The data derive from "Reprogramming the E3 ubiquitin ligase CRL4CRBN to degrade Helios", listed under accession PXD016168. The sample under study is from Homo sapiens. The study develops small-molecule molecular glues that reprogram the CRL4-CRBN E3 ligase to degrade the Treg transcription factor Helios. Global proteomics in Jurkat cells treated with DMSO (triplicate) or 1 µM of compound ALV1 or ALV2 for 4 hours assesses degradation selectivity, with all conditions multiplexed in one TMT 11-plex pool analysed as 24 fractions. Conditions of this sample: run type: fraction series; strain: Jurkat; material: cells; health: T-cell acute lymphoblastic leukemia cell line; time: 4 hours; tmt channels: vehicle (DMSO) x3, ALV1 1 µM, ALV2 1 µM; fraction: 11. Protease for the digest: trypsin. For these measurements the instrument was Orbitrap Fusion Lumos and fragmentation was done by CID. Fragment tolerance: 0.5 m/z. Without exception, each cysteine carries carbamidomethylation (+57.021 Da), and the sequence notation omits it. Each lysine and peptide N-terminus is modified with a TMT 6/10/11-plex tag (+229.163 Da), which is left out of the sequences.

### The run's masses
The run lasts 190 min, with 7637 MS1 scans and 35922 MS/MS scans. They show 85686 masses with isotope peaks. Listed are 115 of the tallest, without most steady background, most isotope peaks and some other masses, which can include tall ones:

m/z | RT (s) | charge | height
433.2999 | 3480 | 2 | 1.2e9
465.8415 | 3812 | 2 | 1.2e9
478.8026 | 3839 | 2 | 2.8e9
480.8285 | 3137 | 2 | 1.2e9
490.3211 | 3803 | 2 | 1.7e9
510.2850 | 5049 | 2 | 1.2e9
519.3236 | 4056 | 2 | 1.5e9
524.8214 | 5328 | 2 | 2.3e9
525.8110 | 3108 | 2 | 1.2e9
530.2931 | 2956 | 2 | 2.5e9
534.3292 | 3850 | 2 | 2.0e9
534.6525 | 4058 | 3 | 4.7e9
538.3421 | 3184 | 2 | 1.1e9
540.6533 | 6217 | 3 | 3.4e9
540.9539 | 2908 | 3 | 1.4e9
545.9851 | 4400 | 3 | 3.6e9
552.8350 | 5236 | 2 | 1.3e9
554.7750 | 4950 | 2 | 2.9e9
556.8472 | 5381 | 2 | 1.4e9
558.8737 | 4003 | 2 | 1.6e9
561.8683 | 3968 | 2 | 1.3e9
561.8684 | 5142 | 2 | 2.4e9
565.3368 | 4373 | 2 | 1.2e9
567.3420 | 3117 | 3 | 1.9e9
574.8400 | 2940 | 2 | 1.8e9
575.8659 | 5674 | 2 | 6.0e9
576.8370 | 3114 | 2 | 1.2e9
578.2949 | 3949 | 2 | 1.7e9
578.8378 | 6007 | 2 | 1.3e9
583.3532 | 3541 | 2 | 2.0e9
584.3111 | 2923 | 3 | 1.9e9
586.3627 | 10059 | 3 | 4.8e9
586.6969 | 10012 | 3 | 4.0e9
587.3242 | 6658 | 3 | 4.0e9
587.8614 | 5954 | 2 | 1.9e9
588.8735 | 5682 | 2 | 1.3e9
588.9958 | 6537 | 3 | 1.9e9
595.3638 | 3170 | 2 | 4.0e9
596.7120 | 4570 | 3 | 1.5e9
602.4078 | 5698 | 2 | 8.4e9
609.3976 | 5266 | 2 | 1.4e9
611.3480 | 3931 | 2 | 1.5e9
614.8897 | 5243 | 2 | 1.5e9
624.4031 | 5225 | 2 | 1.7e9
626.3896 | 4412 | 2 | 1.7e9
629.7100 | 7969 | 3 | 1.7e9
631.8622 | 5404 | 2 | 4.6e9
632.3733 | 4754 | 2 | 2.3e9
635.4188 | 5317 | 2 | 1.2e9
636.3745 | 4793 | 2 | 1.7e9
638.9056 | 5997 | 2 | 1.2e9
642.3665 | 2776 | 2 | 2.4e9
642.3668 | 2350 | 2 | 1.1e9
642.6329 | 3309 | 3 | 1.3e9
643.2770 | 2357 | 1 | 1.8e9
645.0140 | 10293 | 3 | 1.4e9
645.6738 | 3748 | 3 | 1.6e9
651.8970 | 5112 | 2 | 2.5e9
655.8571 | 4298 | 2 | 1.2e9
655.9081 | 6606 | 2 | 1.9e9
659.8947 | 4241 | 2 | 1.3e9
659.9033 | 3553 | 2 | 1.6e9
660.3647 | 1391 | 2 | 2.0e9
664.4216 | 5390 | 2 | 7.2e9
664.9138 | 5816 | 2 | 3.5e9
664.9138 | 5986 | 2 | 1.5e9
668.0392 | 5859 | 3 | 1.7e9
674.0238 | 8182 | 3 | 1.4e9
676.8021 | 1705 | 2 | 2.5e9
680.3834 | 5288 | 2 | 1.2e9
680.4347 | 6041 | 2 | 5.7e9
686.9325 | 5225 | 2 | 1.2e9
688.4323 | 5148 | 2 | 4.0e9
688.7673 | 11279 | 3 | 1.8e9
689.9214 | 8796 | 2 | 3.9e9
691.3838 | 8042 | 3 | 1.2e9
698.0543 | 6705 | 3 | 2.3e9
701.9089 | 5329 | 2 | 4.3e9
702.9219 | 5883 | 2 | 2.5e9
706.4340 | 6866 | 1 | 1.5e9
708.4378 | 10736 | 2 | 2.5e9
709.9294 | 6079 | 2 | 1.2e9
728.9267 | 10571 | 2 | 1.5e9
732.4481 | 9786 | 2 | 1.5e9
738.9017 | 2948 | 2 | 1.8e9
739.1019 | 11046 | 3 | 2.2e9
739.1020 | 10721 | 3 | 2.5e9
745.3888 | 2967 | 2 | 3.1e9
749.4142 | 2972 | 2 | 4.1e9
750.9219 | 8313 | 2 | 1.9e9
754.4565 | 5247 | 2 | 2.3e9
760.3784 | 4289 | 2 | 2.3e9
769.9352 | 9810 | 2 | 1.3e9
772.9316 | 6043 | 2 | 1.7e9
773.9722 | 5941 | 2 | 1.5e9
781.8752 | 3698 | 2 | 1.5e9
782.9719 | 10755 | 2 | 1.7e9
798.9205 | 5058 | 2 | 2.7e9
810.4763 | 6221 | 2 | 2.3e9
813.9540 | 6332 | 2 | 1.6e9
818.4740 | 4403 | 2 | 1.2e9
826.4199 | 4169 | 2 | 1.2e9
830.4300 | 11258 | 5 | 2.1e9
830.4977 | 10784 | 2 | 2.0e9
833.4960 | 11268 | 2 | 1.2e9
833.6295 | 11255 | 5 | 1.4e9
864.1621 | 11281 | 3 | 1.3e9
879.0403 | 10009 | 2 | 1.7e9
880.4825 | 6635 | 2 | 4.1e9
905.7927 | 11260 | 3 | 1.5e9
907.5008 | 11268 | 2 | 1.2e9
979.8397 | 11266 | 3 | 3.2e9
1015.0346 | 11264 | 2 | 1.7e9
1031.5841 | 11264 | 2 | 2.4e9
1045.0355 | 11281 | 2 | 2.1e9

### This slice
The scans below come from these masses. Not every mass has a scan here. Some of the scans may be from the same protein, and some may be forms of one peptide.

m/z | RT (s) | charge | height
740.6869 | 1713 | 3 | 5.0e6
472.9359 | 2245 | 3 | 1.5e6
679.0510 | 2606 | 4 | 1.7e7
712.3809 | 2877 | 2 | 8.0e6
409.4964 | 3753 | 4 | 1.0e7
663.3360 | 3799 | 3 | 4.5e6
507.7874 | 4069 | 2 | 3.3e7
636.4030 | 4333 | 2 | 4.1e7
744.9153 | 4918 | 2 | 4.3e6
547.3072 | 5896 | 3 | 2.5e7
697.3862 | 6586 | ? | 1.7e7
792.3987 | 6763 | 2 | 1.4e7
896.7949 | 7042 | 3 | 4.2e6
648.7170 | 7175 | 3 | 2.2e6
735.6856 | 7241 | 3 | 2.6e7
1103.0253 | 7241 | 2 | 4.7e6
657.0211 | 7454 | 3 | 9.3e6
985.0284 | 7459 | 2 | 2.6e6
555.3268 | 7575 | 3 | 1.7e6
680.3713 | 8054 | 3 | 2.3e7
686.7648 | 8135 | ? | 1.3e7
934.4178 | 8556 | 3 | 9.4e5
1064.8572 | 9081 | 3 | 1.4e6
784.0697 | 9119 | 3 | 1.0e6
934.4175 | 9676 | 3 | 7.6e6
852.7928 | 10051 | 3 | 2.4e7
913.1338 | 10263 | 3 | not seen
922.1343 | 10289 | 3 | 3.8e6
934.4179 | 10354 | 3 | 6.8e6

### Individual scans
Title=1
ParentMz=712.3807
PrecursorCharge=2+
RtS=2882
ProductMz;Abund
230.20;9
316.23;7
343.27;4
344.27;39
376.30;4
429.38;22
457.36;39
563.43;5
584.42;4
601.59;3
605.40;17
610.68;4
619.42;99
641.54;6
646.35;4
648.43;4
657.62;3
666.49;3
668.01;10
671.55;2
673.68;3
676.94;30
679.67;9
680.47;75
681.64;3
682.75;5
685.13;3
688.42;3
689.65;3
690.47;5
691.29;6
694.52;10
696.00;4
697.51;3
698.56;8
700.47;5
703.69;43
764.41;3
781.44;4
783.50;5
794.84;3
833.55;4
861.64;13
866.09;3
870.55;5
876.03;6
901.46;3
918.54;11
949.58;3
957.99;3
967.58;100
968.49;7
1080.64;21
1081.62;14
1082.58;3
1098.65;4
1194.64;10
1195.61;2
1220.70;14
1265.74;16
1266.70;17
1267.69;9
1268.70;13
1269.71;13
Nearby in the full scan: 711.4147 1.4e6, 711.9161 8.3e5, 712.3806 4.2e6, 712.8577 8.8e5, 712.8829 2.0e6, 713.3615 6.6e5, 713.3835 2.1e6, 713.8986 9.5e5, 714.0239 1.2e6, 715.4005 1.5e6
Interpretation: NLPSGYGYRPA
Posterior probability: 99%
What each peak is: 343.27 -> y3; 563.43 -> y5; 783.50 -> y7; 870.55 -> y8; 967.58 -> y9; 1080.64 -> y10; 344.27 -> b1; 457.36 -> b2; 641.54 -> b4; 698.56 -> b5; 861.64 -> b6; 918.54 -> b7; 619.42 -> b9^2+; 668.01 -> b10^2+; 949.58 -> y9-18; 680.47 -> b5-18; 901.46 -> b7-17; 1220.70 -> b9-17; 316.23 -> a1; 429.38 -> a2; 833.55 -> a6; 703.69 -> parent-18^2+; 681.64 -> b5-18 M+1; 968.49 -> y9 M+1

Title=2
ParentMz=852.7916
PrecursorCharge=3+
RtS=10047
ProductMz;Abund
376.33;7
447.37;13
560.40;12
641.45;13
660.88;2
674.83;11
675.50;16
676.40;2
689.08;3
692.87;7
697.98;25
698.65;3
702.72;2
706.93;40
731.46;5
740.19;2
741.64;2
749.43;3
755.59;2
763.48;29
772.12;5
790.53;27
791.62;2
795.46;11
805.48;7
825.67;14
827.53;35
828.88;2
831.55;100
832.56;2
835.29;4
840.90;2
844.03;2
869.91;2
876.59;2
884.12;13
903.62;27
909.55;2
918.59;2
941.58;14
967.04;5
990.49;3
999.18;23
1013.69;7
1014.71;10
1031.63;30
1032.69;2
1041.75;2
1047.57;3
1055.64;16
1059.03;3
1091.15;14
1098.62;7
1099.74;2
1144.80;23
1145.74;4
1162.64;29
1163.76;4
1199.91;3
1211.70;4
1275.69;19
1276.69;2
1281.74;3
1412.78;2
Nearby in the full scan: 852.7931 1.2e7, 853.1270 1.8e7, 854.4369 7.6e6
Interpretation: AM(+15.99)EVEIEDLHLQIDDIAK
Posterior probability: 99%
What each peak is: 376.33 -> y1; 447.37 -> y2; 560.40 -> y3; 675.50 -> y4; 790.53 -> y5; 903.62 -> y6; 1031.63 -> y7; 1144.80 -> y8; 1281.74 -> y9; 641.45 -> y9^2+; 755.59 -> y11^2+; 876.59 -> y13^2+; 805.48 -> b5; 918.59 -> b6; 1047.57 -> b7; 1162.64 -> b8; 1275.69 -> b9; 1412.78 -> b10; 706.93 -> b10^2+; 763.48 -> b11^2+; 827.53 -> b12^2+; 884.12 -> b13^2+; 999.18 -> b15^2+; 1091.15 -> b17^2+; 1013.69 -> y7-18; 1014.71 -> y7-17; 689.08 -> y10-18^2+; 697.98 -> y10^2+ or b10-18^2+; 791.62 -> y5 M+1; 1032.69 -> y7 M+1; 1145.74 -> y8 M+1; 1163.76 -> b8 M+1; 1276.69 -> b9 M+1

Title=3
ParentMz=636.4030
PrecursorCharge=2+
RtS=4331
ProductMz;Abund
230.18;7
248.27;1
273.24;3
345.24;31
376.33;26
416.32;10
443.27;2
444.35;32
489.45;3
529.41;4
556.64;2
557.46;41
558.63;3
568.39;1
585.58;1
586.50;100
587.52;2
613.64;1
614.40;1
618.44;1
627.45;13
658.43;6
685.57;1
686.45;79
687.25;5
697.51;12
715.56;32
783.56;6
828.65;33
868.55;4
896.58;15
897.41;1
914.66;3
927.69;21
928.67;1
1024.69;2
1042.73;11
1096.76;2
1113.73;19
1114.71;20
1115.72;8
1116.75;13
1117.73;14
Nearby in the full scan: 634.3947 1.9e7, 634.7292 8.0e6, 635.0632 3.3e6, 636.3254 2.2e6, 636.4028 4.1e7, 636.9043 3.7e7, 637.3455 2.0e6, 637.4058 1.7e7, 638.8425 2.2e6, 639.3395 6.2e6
Interpretation: DVIEPIK
Posterior probability: 99%
What each peak is: 376.33 -> y1; 489.45 -> y2; 586.50 -> y3; 715.56 -> y4; 828.65 -> y5; 927.69 -> y6; 345.24 -> b1; 444.35 -> b2; 557.46 -> b3; 686.45 -> b4; 783.56 -> b5; 896.58 -> b6; 697.51 -> y4-18; 416.32 -> a2; 529.41 -> a3; 658.43 -> a4; 868.55 -> a6; 627.45 -> parent-18^2+; 558.63 -> b3 M+1; 587.52 -> y3 M+1; 897.41 -> b6 M+1; 928.67 -> y6 M+1

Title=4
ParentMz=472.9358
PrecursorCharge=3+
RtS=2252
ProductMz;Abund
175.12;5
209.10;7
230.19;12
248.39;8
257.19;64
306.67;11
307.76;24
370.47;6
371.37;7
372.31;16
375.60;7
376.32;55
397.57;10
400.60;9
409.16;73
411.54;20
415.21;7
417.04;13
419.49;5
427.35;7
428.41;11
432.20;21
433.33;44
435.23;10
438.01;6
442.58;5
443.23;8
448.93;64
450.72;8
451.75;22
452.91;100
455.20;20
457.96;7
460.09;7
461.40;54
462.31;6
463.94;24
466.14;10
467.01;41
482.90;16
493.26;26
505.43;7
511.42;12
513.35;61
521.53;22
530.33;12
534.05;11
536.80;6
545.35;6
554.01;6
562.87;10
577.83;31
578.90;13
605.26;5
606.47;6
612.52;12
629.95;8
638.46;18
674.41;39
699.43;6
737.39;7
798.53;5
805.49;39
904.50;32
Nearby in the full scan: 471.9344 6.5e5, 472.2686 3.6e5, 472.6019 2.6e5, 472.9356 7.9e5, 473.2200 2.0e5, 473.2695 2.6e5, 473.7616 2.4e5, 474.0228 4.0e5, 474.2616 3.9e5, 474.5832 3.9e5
Interpretation: SDIEMVHK
Posterior probability: 99%
What each peak is: 376.32 -> y1; 513.35 -> y2; 257.19 -> y2^2+; 612.52 -> y3; 372.31 -> y4^2+; 493.26 -> y6^2+; 432.20 -> b2; 545.35 -> b3; 674.41 -> b4; 805.49 -> b5; 904.50 -> b6; 452.91 -> b6^2+; 521.53 -> b7^2+; 467.01 -> parent-18^3+

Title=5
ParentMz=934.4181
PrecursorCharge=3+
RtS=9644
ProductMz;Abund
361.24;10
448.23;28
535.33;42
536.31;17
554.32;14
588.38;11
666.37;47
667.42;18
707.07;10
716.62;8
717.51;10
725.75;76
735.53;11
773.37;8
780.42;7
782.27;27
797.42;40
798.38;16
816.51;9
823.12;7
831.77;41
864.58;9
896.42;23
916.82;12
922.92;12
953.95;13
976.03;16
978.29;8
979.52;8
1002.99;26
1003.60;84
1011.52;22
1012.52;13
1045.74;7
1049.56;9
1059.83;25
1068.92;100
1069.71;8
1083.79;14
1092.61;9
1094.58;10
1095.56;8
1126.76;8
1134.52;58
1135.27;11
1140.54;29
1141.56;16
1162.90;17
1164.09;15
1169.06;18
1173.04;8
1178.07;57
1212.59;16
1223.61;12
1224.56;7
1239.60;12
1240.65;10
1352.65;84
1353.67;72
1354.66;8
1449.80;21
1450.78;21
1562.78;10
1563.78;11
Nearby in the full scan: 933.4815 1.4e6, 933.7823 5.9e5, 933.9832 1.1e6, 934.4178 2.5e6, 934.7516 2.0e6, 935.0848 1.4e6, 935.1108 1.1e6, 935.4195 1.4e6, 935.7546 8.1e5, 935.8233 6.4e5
Interpretation: GTSLM(+15.99)EDDEEPIVEDVMMSSEGR
Posterior probability: 99%
What each peak is: 361.24 -> y3; 448.23 -> y4; 535.33 -> y5; 666.37 -> y6; 797.42 -> y7; 896.42 -> y8; 1011.52 -> y9; 1140.54 -> y10; 1239.60 -> y11; 588.38 -> b4; 735.53 -> b5; 864.58 -> b6; 979.52 -> b7; 1094.58 -> b8; 1223.61 -> b9; 1562.78 -> b12; 782.27 -> b12^2+; 831.77 -> b13^2+; 1002.99 -> b16^2+; 1068.92 -> b17^2+; 780.42 -> y7-17; 725.75 -> y13^2+ or b11^2+; 1352.65 -> y12 or b10; 1449.80 -> y13 or b11; 536.31 -> y5 M+1; 667.42 -> y6 M+1; 798.38 -> y7 M+1; 1012.52 -> y9 M+1; 1095.56 -> b8 M+1; 1141.56 -> y10 M+1; 1224.56 -> b9 M+1; 1240.65 -> y11 M+1; 1563.78 -> b12 M+1

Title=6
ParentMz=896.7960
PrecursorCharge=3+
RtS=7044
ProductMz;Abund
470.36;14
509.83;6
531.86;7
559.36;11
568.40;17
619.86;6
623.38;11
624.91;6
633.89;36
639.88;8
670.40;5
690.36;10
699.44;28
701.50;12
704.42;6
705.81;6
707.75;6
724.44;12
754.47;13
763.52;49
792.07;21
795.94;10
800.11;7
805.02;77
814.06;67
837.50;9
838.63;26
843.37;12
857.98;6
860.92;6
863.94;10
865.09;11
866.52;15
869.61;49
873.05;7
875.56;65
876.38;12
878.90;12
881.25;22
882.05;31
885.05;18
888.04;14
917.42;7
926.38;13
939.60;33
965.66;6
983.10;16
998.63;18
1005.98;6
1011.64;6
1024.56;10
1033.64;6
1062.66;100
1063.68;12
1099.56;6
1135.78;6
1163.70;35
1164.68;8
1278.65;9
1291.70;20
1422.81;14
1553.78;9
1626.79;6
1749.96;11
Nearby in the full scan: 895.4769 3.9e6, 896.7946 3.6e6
Interpretation: EQTLHTPVMMQTPQLTSTIM(+15.99)R
Posterior probability: 99%
What each peak is: 623.38 -> y5; 724.44 -> y6; 837.50 -> y7; 965.66 -> y8; 1062.66 -> y9; 531.86 -> y9^2+; 1163.70 -> y10; 1291.70 -> y11; 1422.81 -> y12; 1553.78 -> y13; 1749.96 -> y15; 875.56 -> y15^2+; 701.50 -> b4; 838.63 -> b5; 939.60 -> b6; 1135.78 -> b8; 568.40 -> b8^2+; 633.89 -> b9^2+; 699.44 -> b10^2+; 763.52 -> b11^2+; 1626.79 -> b12; 814.06 -> b12^2+; 983.10 -> b15^2+; 1033.64 -> b16^2+; 866.52 -> y15-18^2+; 690.36 -> b10-18^2+; 754.47 -> b11-18^2+; 805.02 -> b12-18^2+; 1024.56 -> b16-18^2+; 470.36 -> b2-17 or b6^2+; 926.38 -> y16^2+ or b14^2+; 1063.68 -> y9 M+1; 1164.68 -> y10 M+1

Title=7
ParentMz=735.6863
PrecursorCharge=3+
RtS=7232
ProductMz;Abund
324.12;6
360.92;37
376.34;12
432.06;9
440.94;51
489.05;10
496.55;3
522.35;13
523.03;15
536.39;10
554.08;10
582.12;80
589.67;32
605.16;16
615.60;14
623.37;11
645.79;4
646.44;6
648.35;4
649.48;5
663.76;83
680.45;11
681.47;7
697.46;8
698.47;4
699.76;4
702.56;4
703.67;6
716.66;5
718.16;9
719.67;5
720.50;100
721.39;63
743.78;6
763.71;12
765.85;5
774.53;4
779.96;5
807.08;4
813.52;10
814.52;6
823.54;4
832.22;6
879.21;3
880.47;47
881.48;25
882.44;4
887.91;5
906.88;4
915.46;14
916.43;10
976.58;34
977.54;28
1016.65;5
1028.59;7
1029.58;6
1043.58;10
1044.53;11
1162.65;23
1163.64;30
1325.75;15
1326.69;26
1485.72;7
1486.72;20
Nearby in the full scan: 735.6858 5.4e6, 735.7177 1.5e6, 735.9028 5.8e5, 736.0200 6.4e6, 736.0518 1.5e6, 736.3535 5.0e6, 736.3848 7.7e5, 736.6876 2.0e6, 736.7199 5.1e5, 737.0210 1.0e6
Interpretation: VPEEEYWYCPSCK
Posterior probability: 99%
What each peak is: 376.34 -> y1; 536.39 -> y2; 623.37 -> y3; 720.50 -> y4; 360.92 -> y4^2+; 880.47 -> y5; 440.94 -> y5^2+; 1043.58 -> y6; 522.35 -> y6^2+; 615.60 -> y7^2+; 813.52 -> b5; 976.58 -> b6; 489.05 -> b6^2+; 1162.65 -> b7; 582.12 -> b7^2+; 1325.75 -> b8; 663.76 -> b8^2+; 1485.72 -> b9; 915.46 -> b12^2+; 814.52 -> b5 M+1; 881.48 -> y5 M+1

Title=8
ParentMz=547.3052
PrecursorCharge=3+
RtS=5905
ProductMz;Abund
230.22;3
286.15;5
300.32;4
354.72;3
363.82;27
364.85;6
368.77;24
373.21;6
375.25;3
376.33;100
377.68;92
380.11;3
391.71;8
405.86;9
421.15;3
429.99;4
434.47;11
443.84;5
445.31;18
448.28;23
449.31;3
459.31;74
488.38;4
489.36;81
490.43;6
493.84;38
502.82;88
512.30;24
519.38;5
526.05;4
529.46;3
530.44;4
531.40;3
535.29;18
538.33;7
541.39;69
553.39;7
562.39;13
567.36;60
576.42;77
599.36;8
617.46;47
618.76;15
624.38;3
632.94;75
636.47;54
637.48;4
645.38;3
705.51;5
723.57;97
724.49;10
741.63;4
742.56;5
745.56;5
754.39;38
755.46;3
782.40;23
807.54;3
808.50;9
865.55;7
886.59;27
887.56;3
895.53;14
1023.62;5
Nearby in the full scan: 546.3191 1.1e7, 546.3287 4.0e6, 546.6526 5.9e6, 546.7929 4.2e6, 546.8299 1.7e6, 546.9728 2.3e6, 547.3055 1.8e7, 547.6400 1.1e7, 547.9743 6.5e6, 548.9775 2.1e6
Interpretation: NWSHYSFLK
Posterior probability: 99%
What each peak is: 376.33 -> y1; 489.36 -> y2; 636.47 -> y3; 723.57 -> y4; 886.59 -> y5; 443.84 -> y5^2+; 1023.62 -> y6; 530.44 -> b2; 617.46 -> b3; 754.39 -> b4; 377.68 -> b4^2+; 459.31 -> b5^2+; 502.82 -> b6^2+; 576.42 -> b7^2+; 632.94 -> b8^2+; 705.51 -> y4-18; 599.36 -> b3-18; 368.77 -> b4-18^2+; 493.84 -> b6-18^2+; 567.36 -> b7-18^2+; 512.30 -> y6^2+ or b2-18; 541.39 -> parent-18^3+; 490.43 -> y2 M+1; 637.48 -> y3 M+1; 724.49 -> y4 M+1; 755.46 -> b4 M+1; 887.56 -> y5 M+1

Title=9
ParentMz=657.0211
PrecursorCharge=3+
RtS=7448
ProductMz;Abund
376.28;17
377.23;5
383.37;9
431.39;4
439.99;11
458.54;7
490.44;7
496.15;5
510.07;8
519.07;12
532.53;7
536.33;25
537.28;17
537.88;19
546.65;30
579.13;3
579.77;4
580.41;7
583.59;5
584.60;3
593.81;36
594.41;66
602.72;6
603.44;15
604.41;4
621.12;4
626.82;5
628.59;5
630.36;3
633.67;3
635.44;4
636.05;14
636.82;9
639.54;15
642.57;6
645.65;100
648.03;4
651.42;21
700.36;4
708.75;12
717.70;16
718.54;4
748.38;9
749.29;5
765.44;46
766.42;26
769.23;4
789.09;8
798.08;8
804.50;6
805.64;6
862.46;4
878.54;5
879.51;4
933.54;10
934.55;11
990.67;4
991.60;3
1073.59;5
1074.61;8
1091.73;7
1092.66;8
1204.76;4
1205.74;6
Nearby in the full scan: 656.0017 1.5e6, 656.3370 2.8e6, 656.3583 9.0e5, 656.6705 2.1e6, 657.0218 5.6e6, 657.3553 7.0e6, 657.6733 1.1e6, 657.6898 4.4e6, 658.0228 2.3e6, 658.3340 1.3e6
Interpretation: IFLGGSEGTLNDCK
Posterior probability: 99%
What each peak is: 376.28 -> y1; 536.33 -> y2; 765.44 -> y4; 383.37 -> y4^2+; 878.54 -> y5; 439.99 -> y5^2+; 519.07 -> y7^2+; 626.82 -> y9^2+; 603.44 -> b3; 804.50 -> b6; 933.54 -> b7; 990.67 -> b8; 1091.73 -> b9; 546.65 -> b9^2+; 1204.76 -> b10; 717.70 -> b12^2+; 748.38 -> y4-17; 1073.59 -> b9-18; 593.81 -> b10-18^2+; 377.23 -> y1 M+1; 604.41 -> b3 M+1; 749.29 -> y4-17 M+1; 766.42 -> y4 M+1; 879.51 -> y5 M+1

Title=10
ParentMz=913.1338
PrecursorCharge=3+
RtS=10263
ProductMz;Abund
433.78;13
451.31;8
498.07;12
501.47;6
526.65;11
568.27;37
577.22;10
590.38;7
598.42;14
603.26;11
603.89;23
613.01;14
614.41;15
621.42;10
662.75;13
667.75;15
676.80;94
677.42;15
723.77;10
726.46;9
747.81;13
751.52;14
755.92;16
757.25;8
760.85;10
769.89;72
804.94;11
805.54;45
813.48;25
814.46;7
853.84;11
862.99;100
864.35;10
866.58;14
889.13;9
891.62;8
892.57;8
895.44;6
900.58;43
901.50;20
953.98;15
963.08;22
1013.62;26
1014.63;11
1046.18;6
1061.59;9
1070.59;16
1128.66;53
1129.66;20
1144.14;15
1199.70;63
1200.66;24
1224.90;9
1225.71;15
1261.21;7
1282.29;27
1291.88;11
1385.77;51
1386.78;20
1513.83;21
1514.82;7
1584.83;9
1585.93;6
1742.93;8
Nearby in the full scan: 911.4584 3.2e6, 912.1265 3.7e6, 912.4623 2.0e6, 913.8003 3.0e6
Interpretation: AVTLHDQ(+0.98)GTAQWADLSSQFYLR
Posterior probability: 98%
What each peak is: 451.31 -> y3; 598.42 -> y4; 726.46 -> y5; 813.48 -> y6; 900.58 -> y7; 1013.62 -> y8; 1128.66 -> y9; 1199.70 -> y10; 1385.77 -> y11; 1513.83 -> y12; 757.25 -> y12^2+; 1584.83 -> y13; 1742.93 -> y15; 501.47 -> b3; 614.41 -> b4; 751.52 -> b5; 866.58 -> b6; 433.78 -> b6^2+; 613.01 -> b10^2+; 676.80 -> b11^2+; 769.89 -> b12^2+; 805.54 -> b13^2+; 862.99 -> b14^2+; 963.08 -> b16^2+; 1070.59 -> b18^2+; 1144.14 -> b19^2+; 1225.71 -> b20^2+; 1282.29 -> b21^2+; 1061.59 -> b18-18^2+; 814.46 -> y6 M+1; 901.50 -> y7 M+1; 1014.63 -> y8 M+1; 1129.66 -> y9 M+1; 1200.66 -> y10 M+1; 1386.78 -> y11 M+1; 1514.82 -> y12 M+1; 1585.93 -> y13 M+1

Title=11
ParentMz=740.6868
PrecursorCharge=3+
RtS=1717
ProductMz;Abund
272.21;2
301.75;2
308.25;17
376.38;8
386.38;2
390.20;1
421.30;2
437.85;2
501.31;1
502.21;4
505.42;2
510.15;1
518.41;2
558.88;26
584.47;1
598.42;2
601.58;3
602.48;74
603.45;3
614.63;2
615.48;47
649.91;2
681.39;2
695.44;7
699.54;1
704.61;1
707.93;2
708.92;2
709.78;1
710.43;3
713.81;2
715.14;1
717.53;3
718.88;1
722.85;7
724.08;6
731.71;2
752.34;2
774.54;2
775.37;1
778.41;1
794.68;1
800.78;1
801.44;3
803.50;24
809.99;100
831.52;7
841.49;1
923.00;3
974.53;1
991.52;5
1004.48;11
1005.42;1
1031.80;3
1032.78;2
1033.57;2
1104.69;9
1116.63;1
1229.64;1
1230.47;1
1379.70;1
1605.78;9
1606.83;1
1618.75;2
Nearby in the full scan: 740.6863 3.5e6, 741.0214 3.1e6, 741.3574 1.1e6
Interpretation: RNDPECDLCGGDPEK
Posterior probability: 99%
What each peak is: 376.38 -> y1; 602.48 -> y3; 717.53 -> y4; 774.54 -> y5; 831.52 -> y6; 991.52 -> y7; 1104.69 -> y8; 1379.70 -> y10; 1605.78 -> y12; 803.50 -> y12^2+; 386.38 -> b1; 308.25 -> b3^2+; 421.30 -> b5^2+; 1116.63 -> b7; 558.88 -> b7^2+; 1229.64 -> b8; 1618.75 -> b12; 809.99 -> b12^2+; 923.00 -> b14^2+; 601.58 -> y9-18^2+; 681.39 -> y10-18^2+; 598.42 -> b3-17; 615.48 -> b3 or b8^2+; 603.45 -> y3 M+1; 775.37 -> y5 M+1; 1230.47 -> b8 M+1; 1606.83 -> y12 M+1

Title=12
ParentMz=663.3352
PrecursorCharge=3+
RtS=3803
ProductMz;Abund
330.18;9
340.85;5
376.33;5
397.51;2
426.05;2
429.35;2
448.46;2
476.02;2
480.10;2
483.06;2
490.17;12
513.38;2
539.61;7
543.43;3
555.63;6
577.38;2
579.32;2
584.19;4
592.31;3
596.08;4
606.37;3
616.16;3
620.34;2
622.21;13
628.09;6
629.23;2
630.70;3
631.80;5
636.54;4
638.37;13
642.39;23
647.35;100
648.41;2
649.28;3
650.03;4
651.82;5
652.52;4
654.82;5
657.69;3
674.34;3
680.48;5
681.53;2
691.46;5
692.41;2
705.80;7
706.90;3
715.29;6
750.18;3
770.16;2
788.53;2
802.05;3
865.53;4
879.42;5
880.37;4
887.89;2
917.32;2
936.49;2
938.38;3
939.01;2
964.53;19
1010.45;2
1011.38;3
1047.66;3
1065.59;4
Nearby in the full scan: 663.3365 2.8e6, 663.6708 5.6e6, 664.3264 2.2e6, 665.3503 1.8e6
Interpretation: LLSHLGQMGQDEM(+15.99)QR
Posterior probability: 99%
What each peak is: 579.32 -> y4; 879.42 -> y7; 1010.45 -> y8; 543.43 -> b3; 680.48 -> b4; 490.17 -> b7^2+; 681.53 -> b4 M+1

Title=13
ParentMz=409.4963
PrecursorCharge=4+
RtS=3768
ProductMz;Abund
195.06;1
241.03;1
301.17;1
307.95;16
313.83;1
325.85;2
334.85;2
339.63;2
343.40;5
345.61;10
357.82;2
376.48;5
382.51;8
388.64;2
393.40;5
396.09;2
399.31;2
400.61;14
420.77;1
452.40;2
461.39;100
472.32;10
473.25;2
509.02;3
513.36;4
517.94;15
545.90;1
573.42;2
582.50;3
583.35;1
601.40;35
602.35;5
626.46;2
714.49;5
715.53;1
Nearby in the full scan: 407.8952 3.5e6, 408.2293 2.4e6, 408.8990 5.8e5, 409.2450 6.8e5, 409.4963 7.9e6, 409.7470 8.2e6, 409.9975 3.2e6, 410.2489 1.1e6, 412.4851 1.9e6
Interpretation: LEEITGHLHK
Posterior probability: 99%
What each peak is: 513.36 -> y2; 461.39 -> y6^2+; 307.95 -> y6^3+; 517.94 -> y7^2+; 345.61 -> y7^3+; 582.50 -> y8^2+; 343.40 -> b1; 472.32 -> b2; 601.40 -> b3; 714.49 -> b4; 509.02 -> y7-18^2+; 473.25 -> b2 M+1; 602.35 -> b3 M+1; 715.53 -> b4 M+1

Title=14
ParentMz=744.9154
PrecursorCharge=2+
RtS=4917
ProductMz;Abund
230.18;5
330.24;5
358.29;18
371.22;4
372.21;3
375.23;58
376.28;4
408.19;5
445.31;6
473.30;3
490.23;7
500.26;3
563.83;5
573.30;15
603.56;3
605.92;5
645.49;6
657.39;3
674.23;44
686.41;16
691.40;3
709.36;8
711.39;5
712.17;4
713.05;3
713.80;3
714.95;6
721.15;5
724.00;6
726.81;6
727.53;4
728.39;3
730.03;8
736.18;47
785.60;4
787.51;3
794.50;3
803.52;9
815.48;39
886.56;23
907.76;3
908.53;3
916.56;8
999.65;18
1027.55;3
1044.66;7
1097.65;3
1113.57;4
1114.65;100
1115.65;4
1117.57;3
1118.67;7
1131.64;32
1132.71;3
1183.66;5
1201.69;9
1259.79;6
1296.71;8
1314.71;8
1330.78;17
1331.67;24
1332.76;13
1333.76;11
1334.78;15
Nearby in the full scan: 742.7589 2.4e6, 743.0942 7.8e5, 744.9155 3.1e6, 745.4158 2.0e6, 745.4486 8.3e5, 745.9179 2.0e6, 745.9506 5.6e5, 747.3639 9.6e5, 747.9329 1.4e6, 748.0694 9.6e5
Interpretation: QSQLEALDSLR
Posterior probability: 99%
What each peak is: 375.23 -> y3; 490.23 -> y4; 674.23 -> y6; 803.52 -> y7; 916.56 -> y8; 1044.66 -> y9; 1131.64 -> y10; 358.29 -> b1; 445.31 -> b2; 573.30 -> b3; 686.41 -> b4; 815.48 -> b5; 886.56 -> b6; 999.65 -> b7; 1114.65 -> b8; 1201.69 -> b9; 1314.71 -> b10; 473.30 -> y4-17; 657.39 -> y6-17; 1027.55 -> y9-17; 1113.57 -> y10-18; 1097.65 -> b8-17; 1183.66 -> b9-18; 1296.71 -> b10-18; 330.24 -> a1; 787.51 -> a5; 736.18 -> parent-18^2+; 376.28 -> y3 M+1; 1115.65 -> b8 M+1; 1132.71 -> y10 M+1

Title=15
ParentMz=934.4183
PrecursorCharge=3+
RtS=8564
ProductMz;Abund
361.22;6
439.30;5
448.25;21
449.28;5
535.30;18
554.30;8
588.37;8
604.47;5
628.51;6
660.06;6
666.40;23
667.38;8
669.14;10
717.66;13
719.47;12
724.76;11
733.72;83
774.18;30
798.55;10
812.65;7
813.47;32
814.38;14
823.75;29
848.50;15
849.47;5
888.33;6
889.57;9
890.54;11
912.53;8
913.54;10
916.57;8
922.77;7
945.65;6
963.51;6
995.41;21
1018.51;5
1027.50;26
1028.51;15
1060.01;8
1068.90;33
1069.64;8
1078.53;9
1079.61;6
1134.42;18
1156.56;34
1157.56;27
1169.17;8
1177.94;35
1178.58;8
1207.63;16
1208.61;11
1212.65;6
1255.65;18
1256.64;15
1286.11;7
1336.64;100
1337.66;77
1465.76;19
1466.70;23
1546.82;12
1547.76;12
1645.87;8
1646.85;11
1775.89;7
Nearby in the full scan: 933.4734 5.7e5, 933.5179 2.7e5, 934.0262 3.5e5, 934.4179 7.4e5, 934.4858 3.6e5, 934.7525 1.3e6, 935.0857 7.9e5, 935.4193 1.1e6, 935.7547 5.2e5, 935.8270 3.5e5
Same precursor as scan 5, but 18 min earlier. A modification may sit on another residue here, which would move the fragments between the two sites. Shared peaks include scan 5's b4, b17^2+, y3, y4, y5 and y6.
Interpretation: GTSLMEDDEEPIVEDVM(+15.99)MSSEGR
Posterior probability: 90%
Alternatives: GTSLMEDDEEPIVEDVMM(+15.99)SSEGR - 5%
Same sequence; the site is what is uncertain.
What each peak is (first sequence): 361.22 -> y3; 448.25 -> y4; 535.30 -> y5; 666.40 -> y6; 813.47 -> y7; 912.53 -> y8; 1027.50 -> y9; 1156.56 -> y10; 1255.65 -> y11; 628.51 -> y11^2+; 1465.76 -> y13; 733.72 -> y13^2+; 588.37 -> b4; 719.47 -> b5; 848.50 -> b6; 963.51 -> b7; 1078.53 -> b8; 604.47 -> b9^2+; 1336.64 -> b10; 717.66 -> b11^2+; 1546.82 -> b12; 774.18 -> b12^2+; 1645.87 -> b13; 823.75 -> b13^2+; 888.33 -> b14^2+; 995.41 -> b16^2+; 1068.90 -> b17^2+; 1134.42 -> b18^2+; 1177.94 -> b19^2+; 1207.63 -> b9 or y21^2+; 449.28 -> y4 M+1; 667.38 -> y6 M+1; 814.38 -> y7 M+1; 849.47 -> b6 M+1; 1028.51 -> y9 M+1; 1079.61 -> b8 M+1; 1157.56 -> y10 M+1; 1256.64 -> y11 M+1; 1337.66 -> b10 M+1; 1547.76 -> b12 M+1

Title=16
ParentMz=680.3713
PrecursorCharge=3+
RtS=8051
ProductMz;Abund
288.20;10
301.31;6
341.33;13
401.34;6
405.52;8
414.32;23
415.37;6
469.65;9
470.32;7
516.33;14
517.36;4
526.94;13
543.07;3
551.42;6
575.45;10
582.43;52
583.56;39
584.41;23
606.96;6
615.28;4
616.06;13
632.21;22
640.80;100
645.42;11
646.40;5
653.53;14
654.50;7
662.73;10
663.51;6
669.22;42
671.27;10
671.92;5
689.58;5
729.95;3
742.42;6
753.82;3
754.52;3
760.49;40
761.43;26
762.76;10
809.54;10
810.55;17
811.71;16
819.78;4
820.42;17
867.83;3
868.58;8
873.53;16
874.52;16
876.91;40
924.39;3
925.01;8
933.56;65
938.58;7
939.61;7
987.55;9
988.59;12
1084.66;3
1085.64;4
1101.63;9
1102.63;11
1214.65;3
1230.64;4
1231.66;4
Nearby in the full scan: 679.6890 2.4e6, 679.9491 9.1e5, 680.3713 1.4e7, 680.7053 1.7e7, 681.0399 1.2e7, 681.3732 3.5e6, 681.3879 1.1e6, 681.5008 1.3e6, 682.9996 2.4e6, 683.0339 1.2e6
Interpretation: ALPAVQ(+0.98)QNNLDEDLIR
Posterior probability: 60%
Alternatives: ALPAVQQ(+0.98)NNLDEDLIR - 30%
Same sequence; the site is what is uncertain.
What each peak is (first sequence): 288.20 -> y2; 401.34 -> y3; 516.33 -> y4; 645.42 -> y5; 760.49 -> y6; 873.53 -> y7; 987.55 -> y8; 1101.63 -> y9; 551.42 -> y9^2+; 615.28 -> y10^2+; 301.31 -> b1; 414.32 -> b2; 582.43 -> b4; 341.33 -> b5^2+; 810.55 -> b6; 938.58 -> b7; 526.94 -> b8^2+; 640.80 -> b10^2+; 762.76 -> b12^2+; 876.91 -> b14^2+; 742.42 -> y6-18; 653.53 -> a5; 415.37 -> b2 M+1; 517.36 -> y4 M+1; 646.40 -> y5 M+1

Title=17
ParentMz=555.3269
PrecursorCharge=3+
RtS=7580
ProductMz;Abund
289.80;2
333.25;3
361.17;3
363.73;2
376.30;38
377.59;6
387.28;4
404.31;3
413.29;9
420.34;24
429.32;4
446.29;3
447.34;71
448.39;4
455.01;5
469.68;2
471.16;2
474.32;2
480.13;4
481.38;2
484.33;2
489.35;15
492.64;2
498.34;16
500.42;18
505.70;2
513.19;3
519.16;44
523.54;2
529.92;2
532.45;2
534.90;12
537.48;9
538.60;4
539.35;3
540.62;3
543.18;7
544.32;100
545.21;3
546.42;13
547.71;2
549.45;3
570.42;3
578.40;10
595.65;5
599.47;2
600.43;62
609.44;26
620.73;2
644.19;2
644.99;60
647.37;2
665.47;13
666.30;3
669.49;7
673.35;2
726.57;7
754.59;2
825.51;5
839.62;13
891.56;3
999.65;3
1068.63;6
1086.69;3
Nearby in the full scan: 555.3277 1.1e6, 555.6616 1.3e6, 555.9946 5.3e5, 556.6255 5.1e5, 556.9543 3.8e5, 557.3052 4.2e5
Interpretation: QIVVGICSMAK
Posterior probability: 99%
What each peak is: 376.30 -> y1; 447.34 -> y2; 578.40 -> y3; 289.80 -> y3^2+; 665.47 -> y4; 333.25 -> y4^2+; 825.51 -> y5; 413.29 -> y5^2+; 498.34 -> y7^2+; 570.42 -> b3; 669.49 -> b4; 726.57 -> b5; 839.62 -> b6; 420.34 -> b6^2+; 999.65 -> b7; 500.42 -> b7^2+; 1086.69 -> b8; 609.44 -> b9^2+; 644.99 -> b10^2+; 429.32 -> y2-18; 489.35 -> y7-18^2+; 1068.63 -> b8-18; 534.90 -> b8-18^2+; 600.43 -> b9-18^2+; 448.39 -> y2 M+1; 666.30 -> y4 M+1

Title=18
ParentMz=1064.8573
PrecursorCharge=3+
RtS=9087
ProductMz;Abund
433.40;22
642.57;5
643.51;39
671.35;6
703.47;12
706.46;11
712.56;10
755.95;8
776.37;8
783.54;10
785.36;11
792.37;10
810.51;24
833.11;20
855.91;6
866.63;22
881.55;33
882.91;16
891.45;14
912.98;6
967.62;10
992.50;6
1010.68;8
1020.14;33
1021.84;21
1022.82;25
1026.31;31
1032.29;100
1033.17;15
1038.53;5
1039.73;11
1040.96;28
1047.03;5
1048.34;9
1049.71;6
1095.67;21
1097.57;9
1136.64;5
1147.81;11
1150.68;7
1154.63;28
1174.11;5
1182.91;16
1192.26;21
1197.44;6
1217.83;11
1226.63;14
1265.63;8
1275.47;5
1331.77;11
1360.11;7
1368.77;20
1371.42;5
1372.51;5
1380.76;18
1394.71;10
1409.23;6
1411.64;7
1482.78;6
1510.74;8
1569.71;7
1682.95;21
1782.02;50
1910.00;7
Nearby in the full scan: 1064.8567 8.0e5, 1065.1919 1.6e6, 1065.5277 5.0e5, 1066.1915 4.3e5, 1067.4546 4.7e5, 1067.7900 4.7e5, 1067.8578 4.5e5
Interpretation: ICSIYTQSGENSLVQEGSEAS(+79.97)PIGK
Posterior probability: 99%
What each peak is: 433.40 -> y2; 643.51 -> y4; 810.51 -> y5; 881.55 -> y6; 1010.68 -> y7; 1097.57 -> y8; 1154.63 -> y9; 642.57 -> y10^2+; 1411.64 -> y11; 706.46 -> y11^2+; 1510.74 -> y12; 755.95 -> y12^2+; 855.91 -> y14^2+; 912.98 -> y15^2+; 1049.71 -> y18^2+; 703.47 -> b4; 866.63 -> b5; 967.62 -> b6; 1095.67 -> b7; 1368.77 -> b10; 1482.78 -> b11; 1569.71 -> b12; 785.36 -> b12^2+; 1682.95 -> b13; 1782.02 -> b14; 891.45 -> b14^2+; 1910.00 -> b15; 1020.14 -> b16^2+; 1192.26 -> b20^2+; 1380.76 -> b23^2+; 1409.23 -> b24^2+; 712.56 -> y5-98; 783.54 -> y6-98; 992.50 -> y7-18; 1136.64 -> y9-18; 1265.63 -> y10-18; 1394.71 -> y11-17; 776.37 -> b12-18^2+; 833.11 -> b13-18^2+; 1039.73 -> b17-18^2+; 1147.81 -> b19-18^2+; 1226.63 -> b21-98^2+; 1331.77 -> b23-98^2+; 1360.11 -> b24-98^2+; 1032.29 -> parent-98^3+

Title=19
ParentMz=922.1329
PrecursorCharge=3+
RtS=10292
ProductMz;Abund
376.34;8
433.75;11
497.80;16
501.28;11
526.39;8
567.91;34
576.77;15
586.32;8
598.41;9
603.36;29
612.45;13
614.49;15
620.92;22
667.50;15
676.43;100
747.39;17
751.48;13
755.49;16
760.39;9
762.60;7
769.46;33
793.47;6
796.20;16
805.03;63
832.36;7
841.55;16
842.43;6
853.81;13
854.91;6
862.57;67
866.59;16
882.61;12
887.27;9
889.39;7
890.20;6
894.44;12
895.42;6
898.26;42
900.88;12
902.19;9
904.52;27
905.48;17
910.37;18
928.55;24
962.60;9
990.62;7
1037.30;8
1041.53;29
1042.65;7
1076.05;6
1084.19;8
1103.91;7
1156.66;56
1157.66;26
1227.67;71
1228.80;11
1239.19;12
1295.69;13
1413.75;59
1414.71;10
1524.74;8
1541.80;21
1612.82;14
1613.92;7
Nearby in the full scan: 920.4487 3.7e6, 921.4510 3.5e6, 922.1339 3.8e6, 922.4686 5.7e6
Against scan 10, this peptide measures about 27.00 Da heavier. The peaks in common include that scan's b5, b6, b6^2+, b11^2+, b12^2+, b14^2+, b16^2+ and y4. Shifted by that mass, divided by the ion's charge: scan 10's b18^2+ to 1084.19, b20^2+ to 1239.19, b21^2+ to 1295.69.
Interpretation: AVTLHDQGTAQWADLSS(+27.99)QFYLR
Posterior probability: 85%
What each peak is: 598.41 -> y4; 841.55 -> y6; 928.55 -> y7; 1041.53 -> y8; 1156.66 -> y9; 1227.67 -> y10; 1413.75 -> y11; 1541.80 -> y12; 1612.82 -> y13; 1076.05 -> y18^2+; 755.49 -> y19^3+; 501.28 -> b3; 614.49 -> b4; 751.48 -> b5; 376.34 -> b5^2+; 866.59 -> b6; 433.75 -> b6^2+; 497.80 -> b7^2+; 526.39 -> b8^2+; 612.45 -> b10^2+; 676.43 -> b11^2+; 769.46 -> b12^2+; 805.03 -> b13^2+; 862.57 -> b14^2+; 962.60 -> b16^2+; 1084.19 -> b18^2+; 1239.19 -> b20^2+; 1295.69 -> b21^2+; 1524.74 -> y12-17; 762.60 -> y12-18^2+; 667.50 -> b11-18^2+; 760.39 -> b12-18^2+; 796.20 -> b13-18^2+; 842.43 -> y6 M+1; 1042.65 -> y8 M+1; 1228.80 -> y10 M+1; 1414.71 -> y11 M+1; 1613.92 -> y13 M+1

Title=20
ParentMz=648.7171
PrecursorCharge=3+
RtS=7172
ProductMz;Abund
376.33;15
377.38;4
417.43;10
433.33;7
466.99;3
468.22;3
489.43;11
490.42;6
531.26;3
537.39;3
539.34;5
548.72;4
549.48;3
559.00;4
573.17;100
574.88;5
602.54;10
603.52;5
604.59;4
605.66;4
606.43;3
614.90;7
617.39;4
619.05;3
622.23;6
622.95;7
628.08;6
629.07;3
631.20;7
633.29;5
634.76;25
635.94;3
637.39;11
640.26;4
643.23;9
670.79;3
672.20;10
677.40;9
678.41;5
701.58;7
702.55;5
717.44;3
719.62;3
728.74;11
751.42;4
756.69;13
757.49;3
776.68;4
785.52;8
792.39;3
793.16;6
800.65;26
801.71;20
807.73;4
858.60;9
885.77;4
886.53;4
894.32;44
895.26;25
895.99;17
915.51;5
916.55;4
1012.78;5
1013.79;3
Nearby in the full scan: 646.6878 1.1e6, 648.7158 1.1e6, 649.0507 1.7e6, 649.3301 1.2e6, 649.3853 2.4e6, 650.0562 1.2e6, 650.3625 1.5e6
Interpretation: MNSDRVPDVVLIK
Posterior probability: 99%
What each peak is: 376.33 -> y1; 489.43 -> y2; 602.54 -> y3; 701.58 -> y4; 800.65 -> y5; 1012.78 -> y7; 634.76 -> y9^2+; 677.40 -> b4; 417.43 -> b5^2+; 573.17 -> b8^2+; 672.20 -> b10^2+; 728.74 -> b11^2+; 377.38 -> y1 M+1; 603.52 -> y3 M+1; 678.41 -> b4 M+1; 1013.79 -> y7 M+1

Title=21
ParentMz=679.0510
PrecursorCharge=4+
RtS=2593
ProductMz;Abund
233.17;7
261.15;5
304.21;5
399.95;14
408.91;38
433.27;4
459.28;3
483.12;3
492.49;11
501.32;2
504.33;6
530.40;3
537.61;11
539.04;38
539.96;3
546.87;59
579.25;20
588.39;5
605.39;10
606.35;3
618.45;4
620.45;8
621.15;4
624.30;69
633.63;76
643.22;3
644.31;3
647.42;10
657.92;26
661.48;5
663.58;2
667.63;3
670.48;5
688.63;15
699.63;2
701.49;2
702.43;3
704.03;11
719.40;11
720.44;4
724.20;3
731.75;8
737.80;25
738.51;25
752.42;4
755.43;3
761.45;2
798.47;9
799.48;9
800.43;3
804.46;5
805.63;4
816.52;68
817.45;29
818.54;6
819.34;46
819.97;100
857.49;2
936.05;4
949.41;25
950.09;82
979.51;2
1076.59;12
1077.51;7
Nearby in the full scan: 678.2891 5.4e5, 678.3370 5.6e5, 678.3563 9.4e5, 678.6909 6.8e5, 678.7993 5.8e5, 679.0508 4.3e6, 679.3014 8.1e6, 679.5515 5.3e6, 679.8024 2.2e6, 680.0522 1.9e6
Interpretation: ICDCYHCHVYPYPNTAEER
Posterior probability: 99%
What each peak is: 304.21 -> y2; 433.27 -> y3; 504.33 -> y4; 605.39 -> y5; 719.40 -> y6; 816.52 -> y7; 408.91 -> y7^2+; 979.51 -> y8; 1076.59 -> y9; 539.04 -> y9^2+; 620.45 -> y10^2+; 618.45 -> b3; 688.63 -> b8^2+; 492.49 -> b9^3+; 819.34 -> b10^2+; 546.87 -> b10^3+; 579.25 -> b11^3+; 949.41 -> b12^2+; 633.63 -> b12^3+; 704.03 -> b14^3+; 588.39 -> y5-17; 701.49 -> y6-18; 702.43 -> y6-17; 606.35 -> y5 M+1; 720.44 -> y6 M+1; 817.45 -> y7 M+1; 1077.51 -> y9 M+1

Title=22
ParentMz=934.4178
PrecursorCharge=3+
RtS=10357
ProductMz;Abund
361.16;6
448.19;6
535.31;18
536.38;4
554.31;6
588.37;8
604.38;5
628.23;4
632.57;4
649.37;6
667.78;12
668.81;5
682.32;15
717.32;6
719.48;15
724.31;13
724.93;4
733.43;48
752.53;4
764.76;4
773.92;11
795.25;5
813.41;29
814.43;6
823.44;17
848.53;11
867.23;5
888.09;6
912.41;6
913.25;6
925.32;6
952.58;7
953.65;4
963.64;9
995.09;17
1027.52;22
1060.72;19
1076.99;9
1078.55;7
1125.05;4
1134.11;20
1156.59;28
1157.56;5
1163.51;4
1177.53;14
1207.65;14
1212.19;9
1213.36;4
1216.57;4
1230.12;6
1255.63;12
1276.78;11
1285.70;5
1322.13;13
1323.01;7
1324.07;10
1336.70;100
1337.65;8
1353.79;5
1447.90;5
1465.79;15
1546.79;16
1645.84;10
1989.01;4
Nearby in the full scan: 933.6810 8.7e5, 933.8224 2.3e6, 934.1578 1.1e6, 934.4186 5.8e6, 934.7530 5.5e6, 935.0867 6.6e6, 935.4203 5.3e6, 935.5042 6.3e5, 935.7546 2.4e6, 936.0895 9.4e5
The same precursor as scan 5, but 12 min later. A modification may sit on another residue here, which would move the fragments between the two sites. Shared peaks include scan 5's b4, y3, y4 and y5.
Interpretation: GTSLMEDDEEPIVEDVMM(+15.99)SSEGR
Posterior probability: 90%
Alternatives: GTSLMEDDEEPIVEDVM(+15.99)MSSEGR - 5%
Same sequence; the site is what is uncertain.
What each peak is (first sequence): 361.16 -> y3; 448.19 -> y4; 535.31 -> y5; 682.32 -> y6; 813.41 -> y7; 912.41 -> y8; 1027.52 -> y9; 1156.59 -> y10; 1255.63 -> y11; 628.23 -> y11^2+; 1465.79 -> y13; 733.43 -> y13^2+; 588.37 -> b4; 719.48 -> b5; 848.53 -> b6; 963.64 -> b7; 1078.55 -> b8; 1207.65 -> b9; 604.38 -> b9^2+; 1336.70 -> b10; 717.32 -> b11^2+; 1546.79 -> b12; 773.92 -> b12^2+; 1645.84 -> b13; 823.44 -> b13^2+; 888.09 -> b14^2+; 1989.01 -> b16; 995.09 -> b16^2+; 1060.72 -> b17^2+; 1134.11 -> b18^2+; 1177.53 -> b19^2+; 1285.70 -> b21^2+; 1125.05 -> b18-18^2+; 1212.19 -> b20-18^2+; 1276.78 -> b21-18^2+; 536.38 -> y5 M+1; 1157.56 -> y10 M+1; 1337.65 -> b10 M+1

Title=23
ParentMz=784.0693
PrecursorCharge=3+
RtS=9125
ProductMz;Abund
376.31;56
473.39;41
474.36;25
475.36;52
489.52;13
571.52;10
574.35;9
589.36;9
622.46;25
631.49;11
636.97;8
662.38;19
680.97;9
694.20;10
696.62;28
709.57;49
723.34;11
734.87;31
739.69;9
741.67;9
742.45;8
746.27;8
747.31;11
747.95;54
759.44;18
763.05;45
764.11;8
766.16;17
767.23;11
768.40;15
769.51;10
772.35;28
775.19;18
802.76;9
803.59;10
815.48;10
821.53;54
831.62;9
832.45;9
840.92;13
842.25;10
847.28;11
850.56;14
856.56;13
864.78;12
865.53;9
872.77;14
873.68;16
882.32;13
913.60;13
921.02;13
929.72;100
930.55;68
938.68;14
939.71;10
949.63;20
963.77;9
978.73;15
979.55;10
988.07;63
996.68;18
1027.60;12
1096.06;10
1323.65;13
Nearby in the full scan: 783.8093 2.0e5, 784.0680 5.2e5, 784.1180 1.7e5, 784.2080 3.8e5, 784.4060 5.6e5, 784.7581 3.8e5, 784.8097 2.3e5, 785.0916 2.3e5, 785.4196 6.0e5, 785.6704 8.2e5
Interpretation: ANGQSYVCDVNGFSFVK
Posterior probability: 99%
What each peak is: 376.31 -> y1; 475.36 -> y2; 622.46 -> y3; 709.57 -> y4; 856.56 -> y5; 913.60 -> y6; 1027.60 -> y7; 850.56 -> b6; 949.63 -> b7; 1323.65 -> b10; 662.38 -> b10^2+; 747.95 -> b12^2+; 821.53 -> b13^2+; 938.68 -> b15^2+; 988.07 -> b16^2+; 929.72 -> b15-18^2+; 832.45 -> y12^2+ or b6-18

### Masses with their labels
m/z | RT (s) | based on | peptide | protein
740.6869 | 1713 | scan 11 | RNDPECDLCGGDPEK | UHRF2
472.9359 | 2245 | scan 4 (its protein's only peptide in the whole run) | SDIEMVHK | FAM161A (rests on one peptide)
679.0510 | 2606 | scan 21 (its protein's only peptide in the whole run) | ICDCYHCHVYPYPNTAEER | ATP6V0A2 (rests on one peptide)
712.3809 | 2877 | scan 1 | NLPSGYGYRPA | PPIP5K2
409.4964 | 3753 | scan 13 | LEEITGHLHK | MTHFR
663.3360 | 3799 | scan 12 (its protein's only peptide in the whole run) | LLSHLGQMGQDEM(+15.99)QR | MMS22L (rests on one peptide)
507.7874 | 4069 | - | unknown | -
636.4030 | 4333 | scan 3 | DVIEPIK | MTHFR
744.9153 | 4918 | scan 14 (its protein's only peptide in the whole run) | QSQLEALDSLR | SBNO2 (rests on one peptide)
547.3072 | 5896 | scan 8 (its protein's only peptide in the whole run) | NWSHYSFLK | TAMM41 (rests on one peptide)
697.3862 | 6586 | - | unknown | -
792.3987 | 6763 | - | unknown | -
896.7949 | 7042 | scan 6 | EQTLHTPVMMQTPQLTSTIM(+15.99)R | STAG2
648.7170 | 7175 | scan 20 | MNSDRVPDVVLIK | NMD3
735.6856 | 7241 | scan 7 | VPEEEYWYCPSCK | UHRF2
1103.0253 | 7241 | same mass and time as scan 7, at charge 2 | VPEEEYWYCPSCK | UHRF2
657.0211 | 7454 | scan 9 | IFLGGSEGTLNDCK | UHRF2
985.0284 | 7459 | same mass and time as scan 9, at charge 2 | IFLGGSEGTLNDCK | UHRF2
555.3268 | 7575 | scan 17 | QIVVGICSMAK | PPIP5K2
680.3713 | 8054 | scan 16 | ALPAVQ(+0.98)QNNLDEDLIR (site uncertain) | UBA1
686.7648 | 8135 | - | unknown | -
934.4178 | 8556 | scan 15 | GTSLMEDDEEPIVEDVM(+15.99)MSSEGR (site uncertain) | STAG2
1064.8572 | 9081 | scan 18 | ICSIYTQSGENSLVQEGSEAS(+79.97)PIGK | LAS1L
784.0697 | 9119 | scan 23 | ANGQSYVCDVNGFSFVK | PPIP5K2
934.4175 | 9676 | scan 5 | GTSLM(+15.99)EDDEEPIVEDVMMSSEGR | STAG2
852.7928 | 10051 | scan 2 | AM(+15.99)EVEIEDLHLQIDDIAK | MYO18A
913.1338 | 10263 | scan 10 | AVTLHDQ(+0.98)GTAQWADLSSQFYLR | UBA1
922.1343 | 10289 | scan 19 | AVTLHDQGTAQWADLSS(+27.99)QFYLR | UBA1
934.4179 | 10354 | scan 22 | GTSLMEDDEEPIVEDVMM(+15.99)SSEGR (site uncertain) | STAG2

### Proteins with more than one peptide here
- Scans 1, 17 and 23: 3 peptides of Inositol hexakisphosphate and diphosphoinositol-pentakisphosphate kinase 2 (PPIP5K2, O43314). These scans cover residues 43-53, 313-329 and 905-915 of its 1243 residues.
- Scans 3 and 13: 2 peptides of Methylenetetrahydrofolate reductase (NADPH) (MTHFR, P42898). These scans cover residues 135-144 and 282-288 of its 656 residues.
- Scans 5, 6, 15 and 22: 2 peptides of Cohesin subunit SA-2 (STAG2, Q8N3U4). These scans cover residues 1107-1127 and 1159-1181 of its 1231 residues.
- Scans 7, 9 and 11: 3 peptides of E3 ubiquitin-protein ligase UHRF2 (UHRF2, Q96PU4). These scans cover residues 285-298, 326-340 and 381-393 of its 802 residues.
- Scans 10, 16 and 19: 2 peptides of Ubiquitin-like modifier-activating enzyme 1 (UBA1, P22314). These scans cover residues 98-119 and 369-384 of its 1058 residues.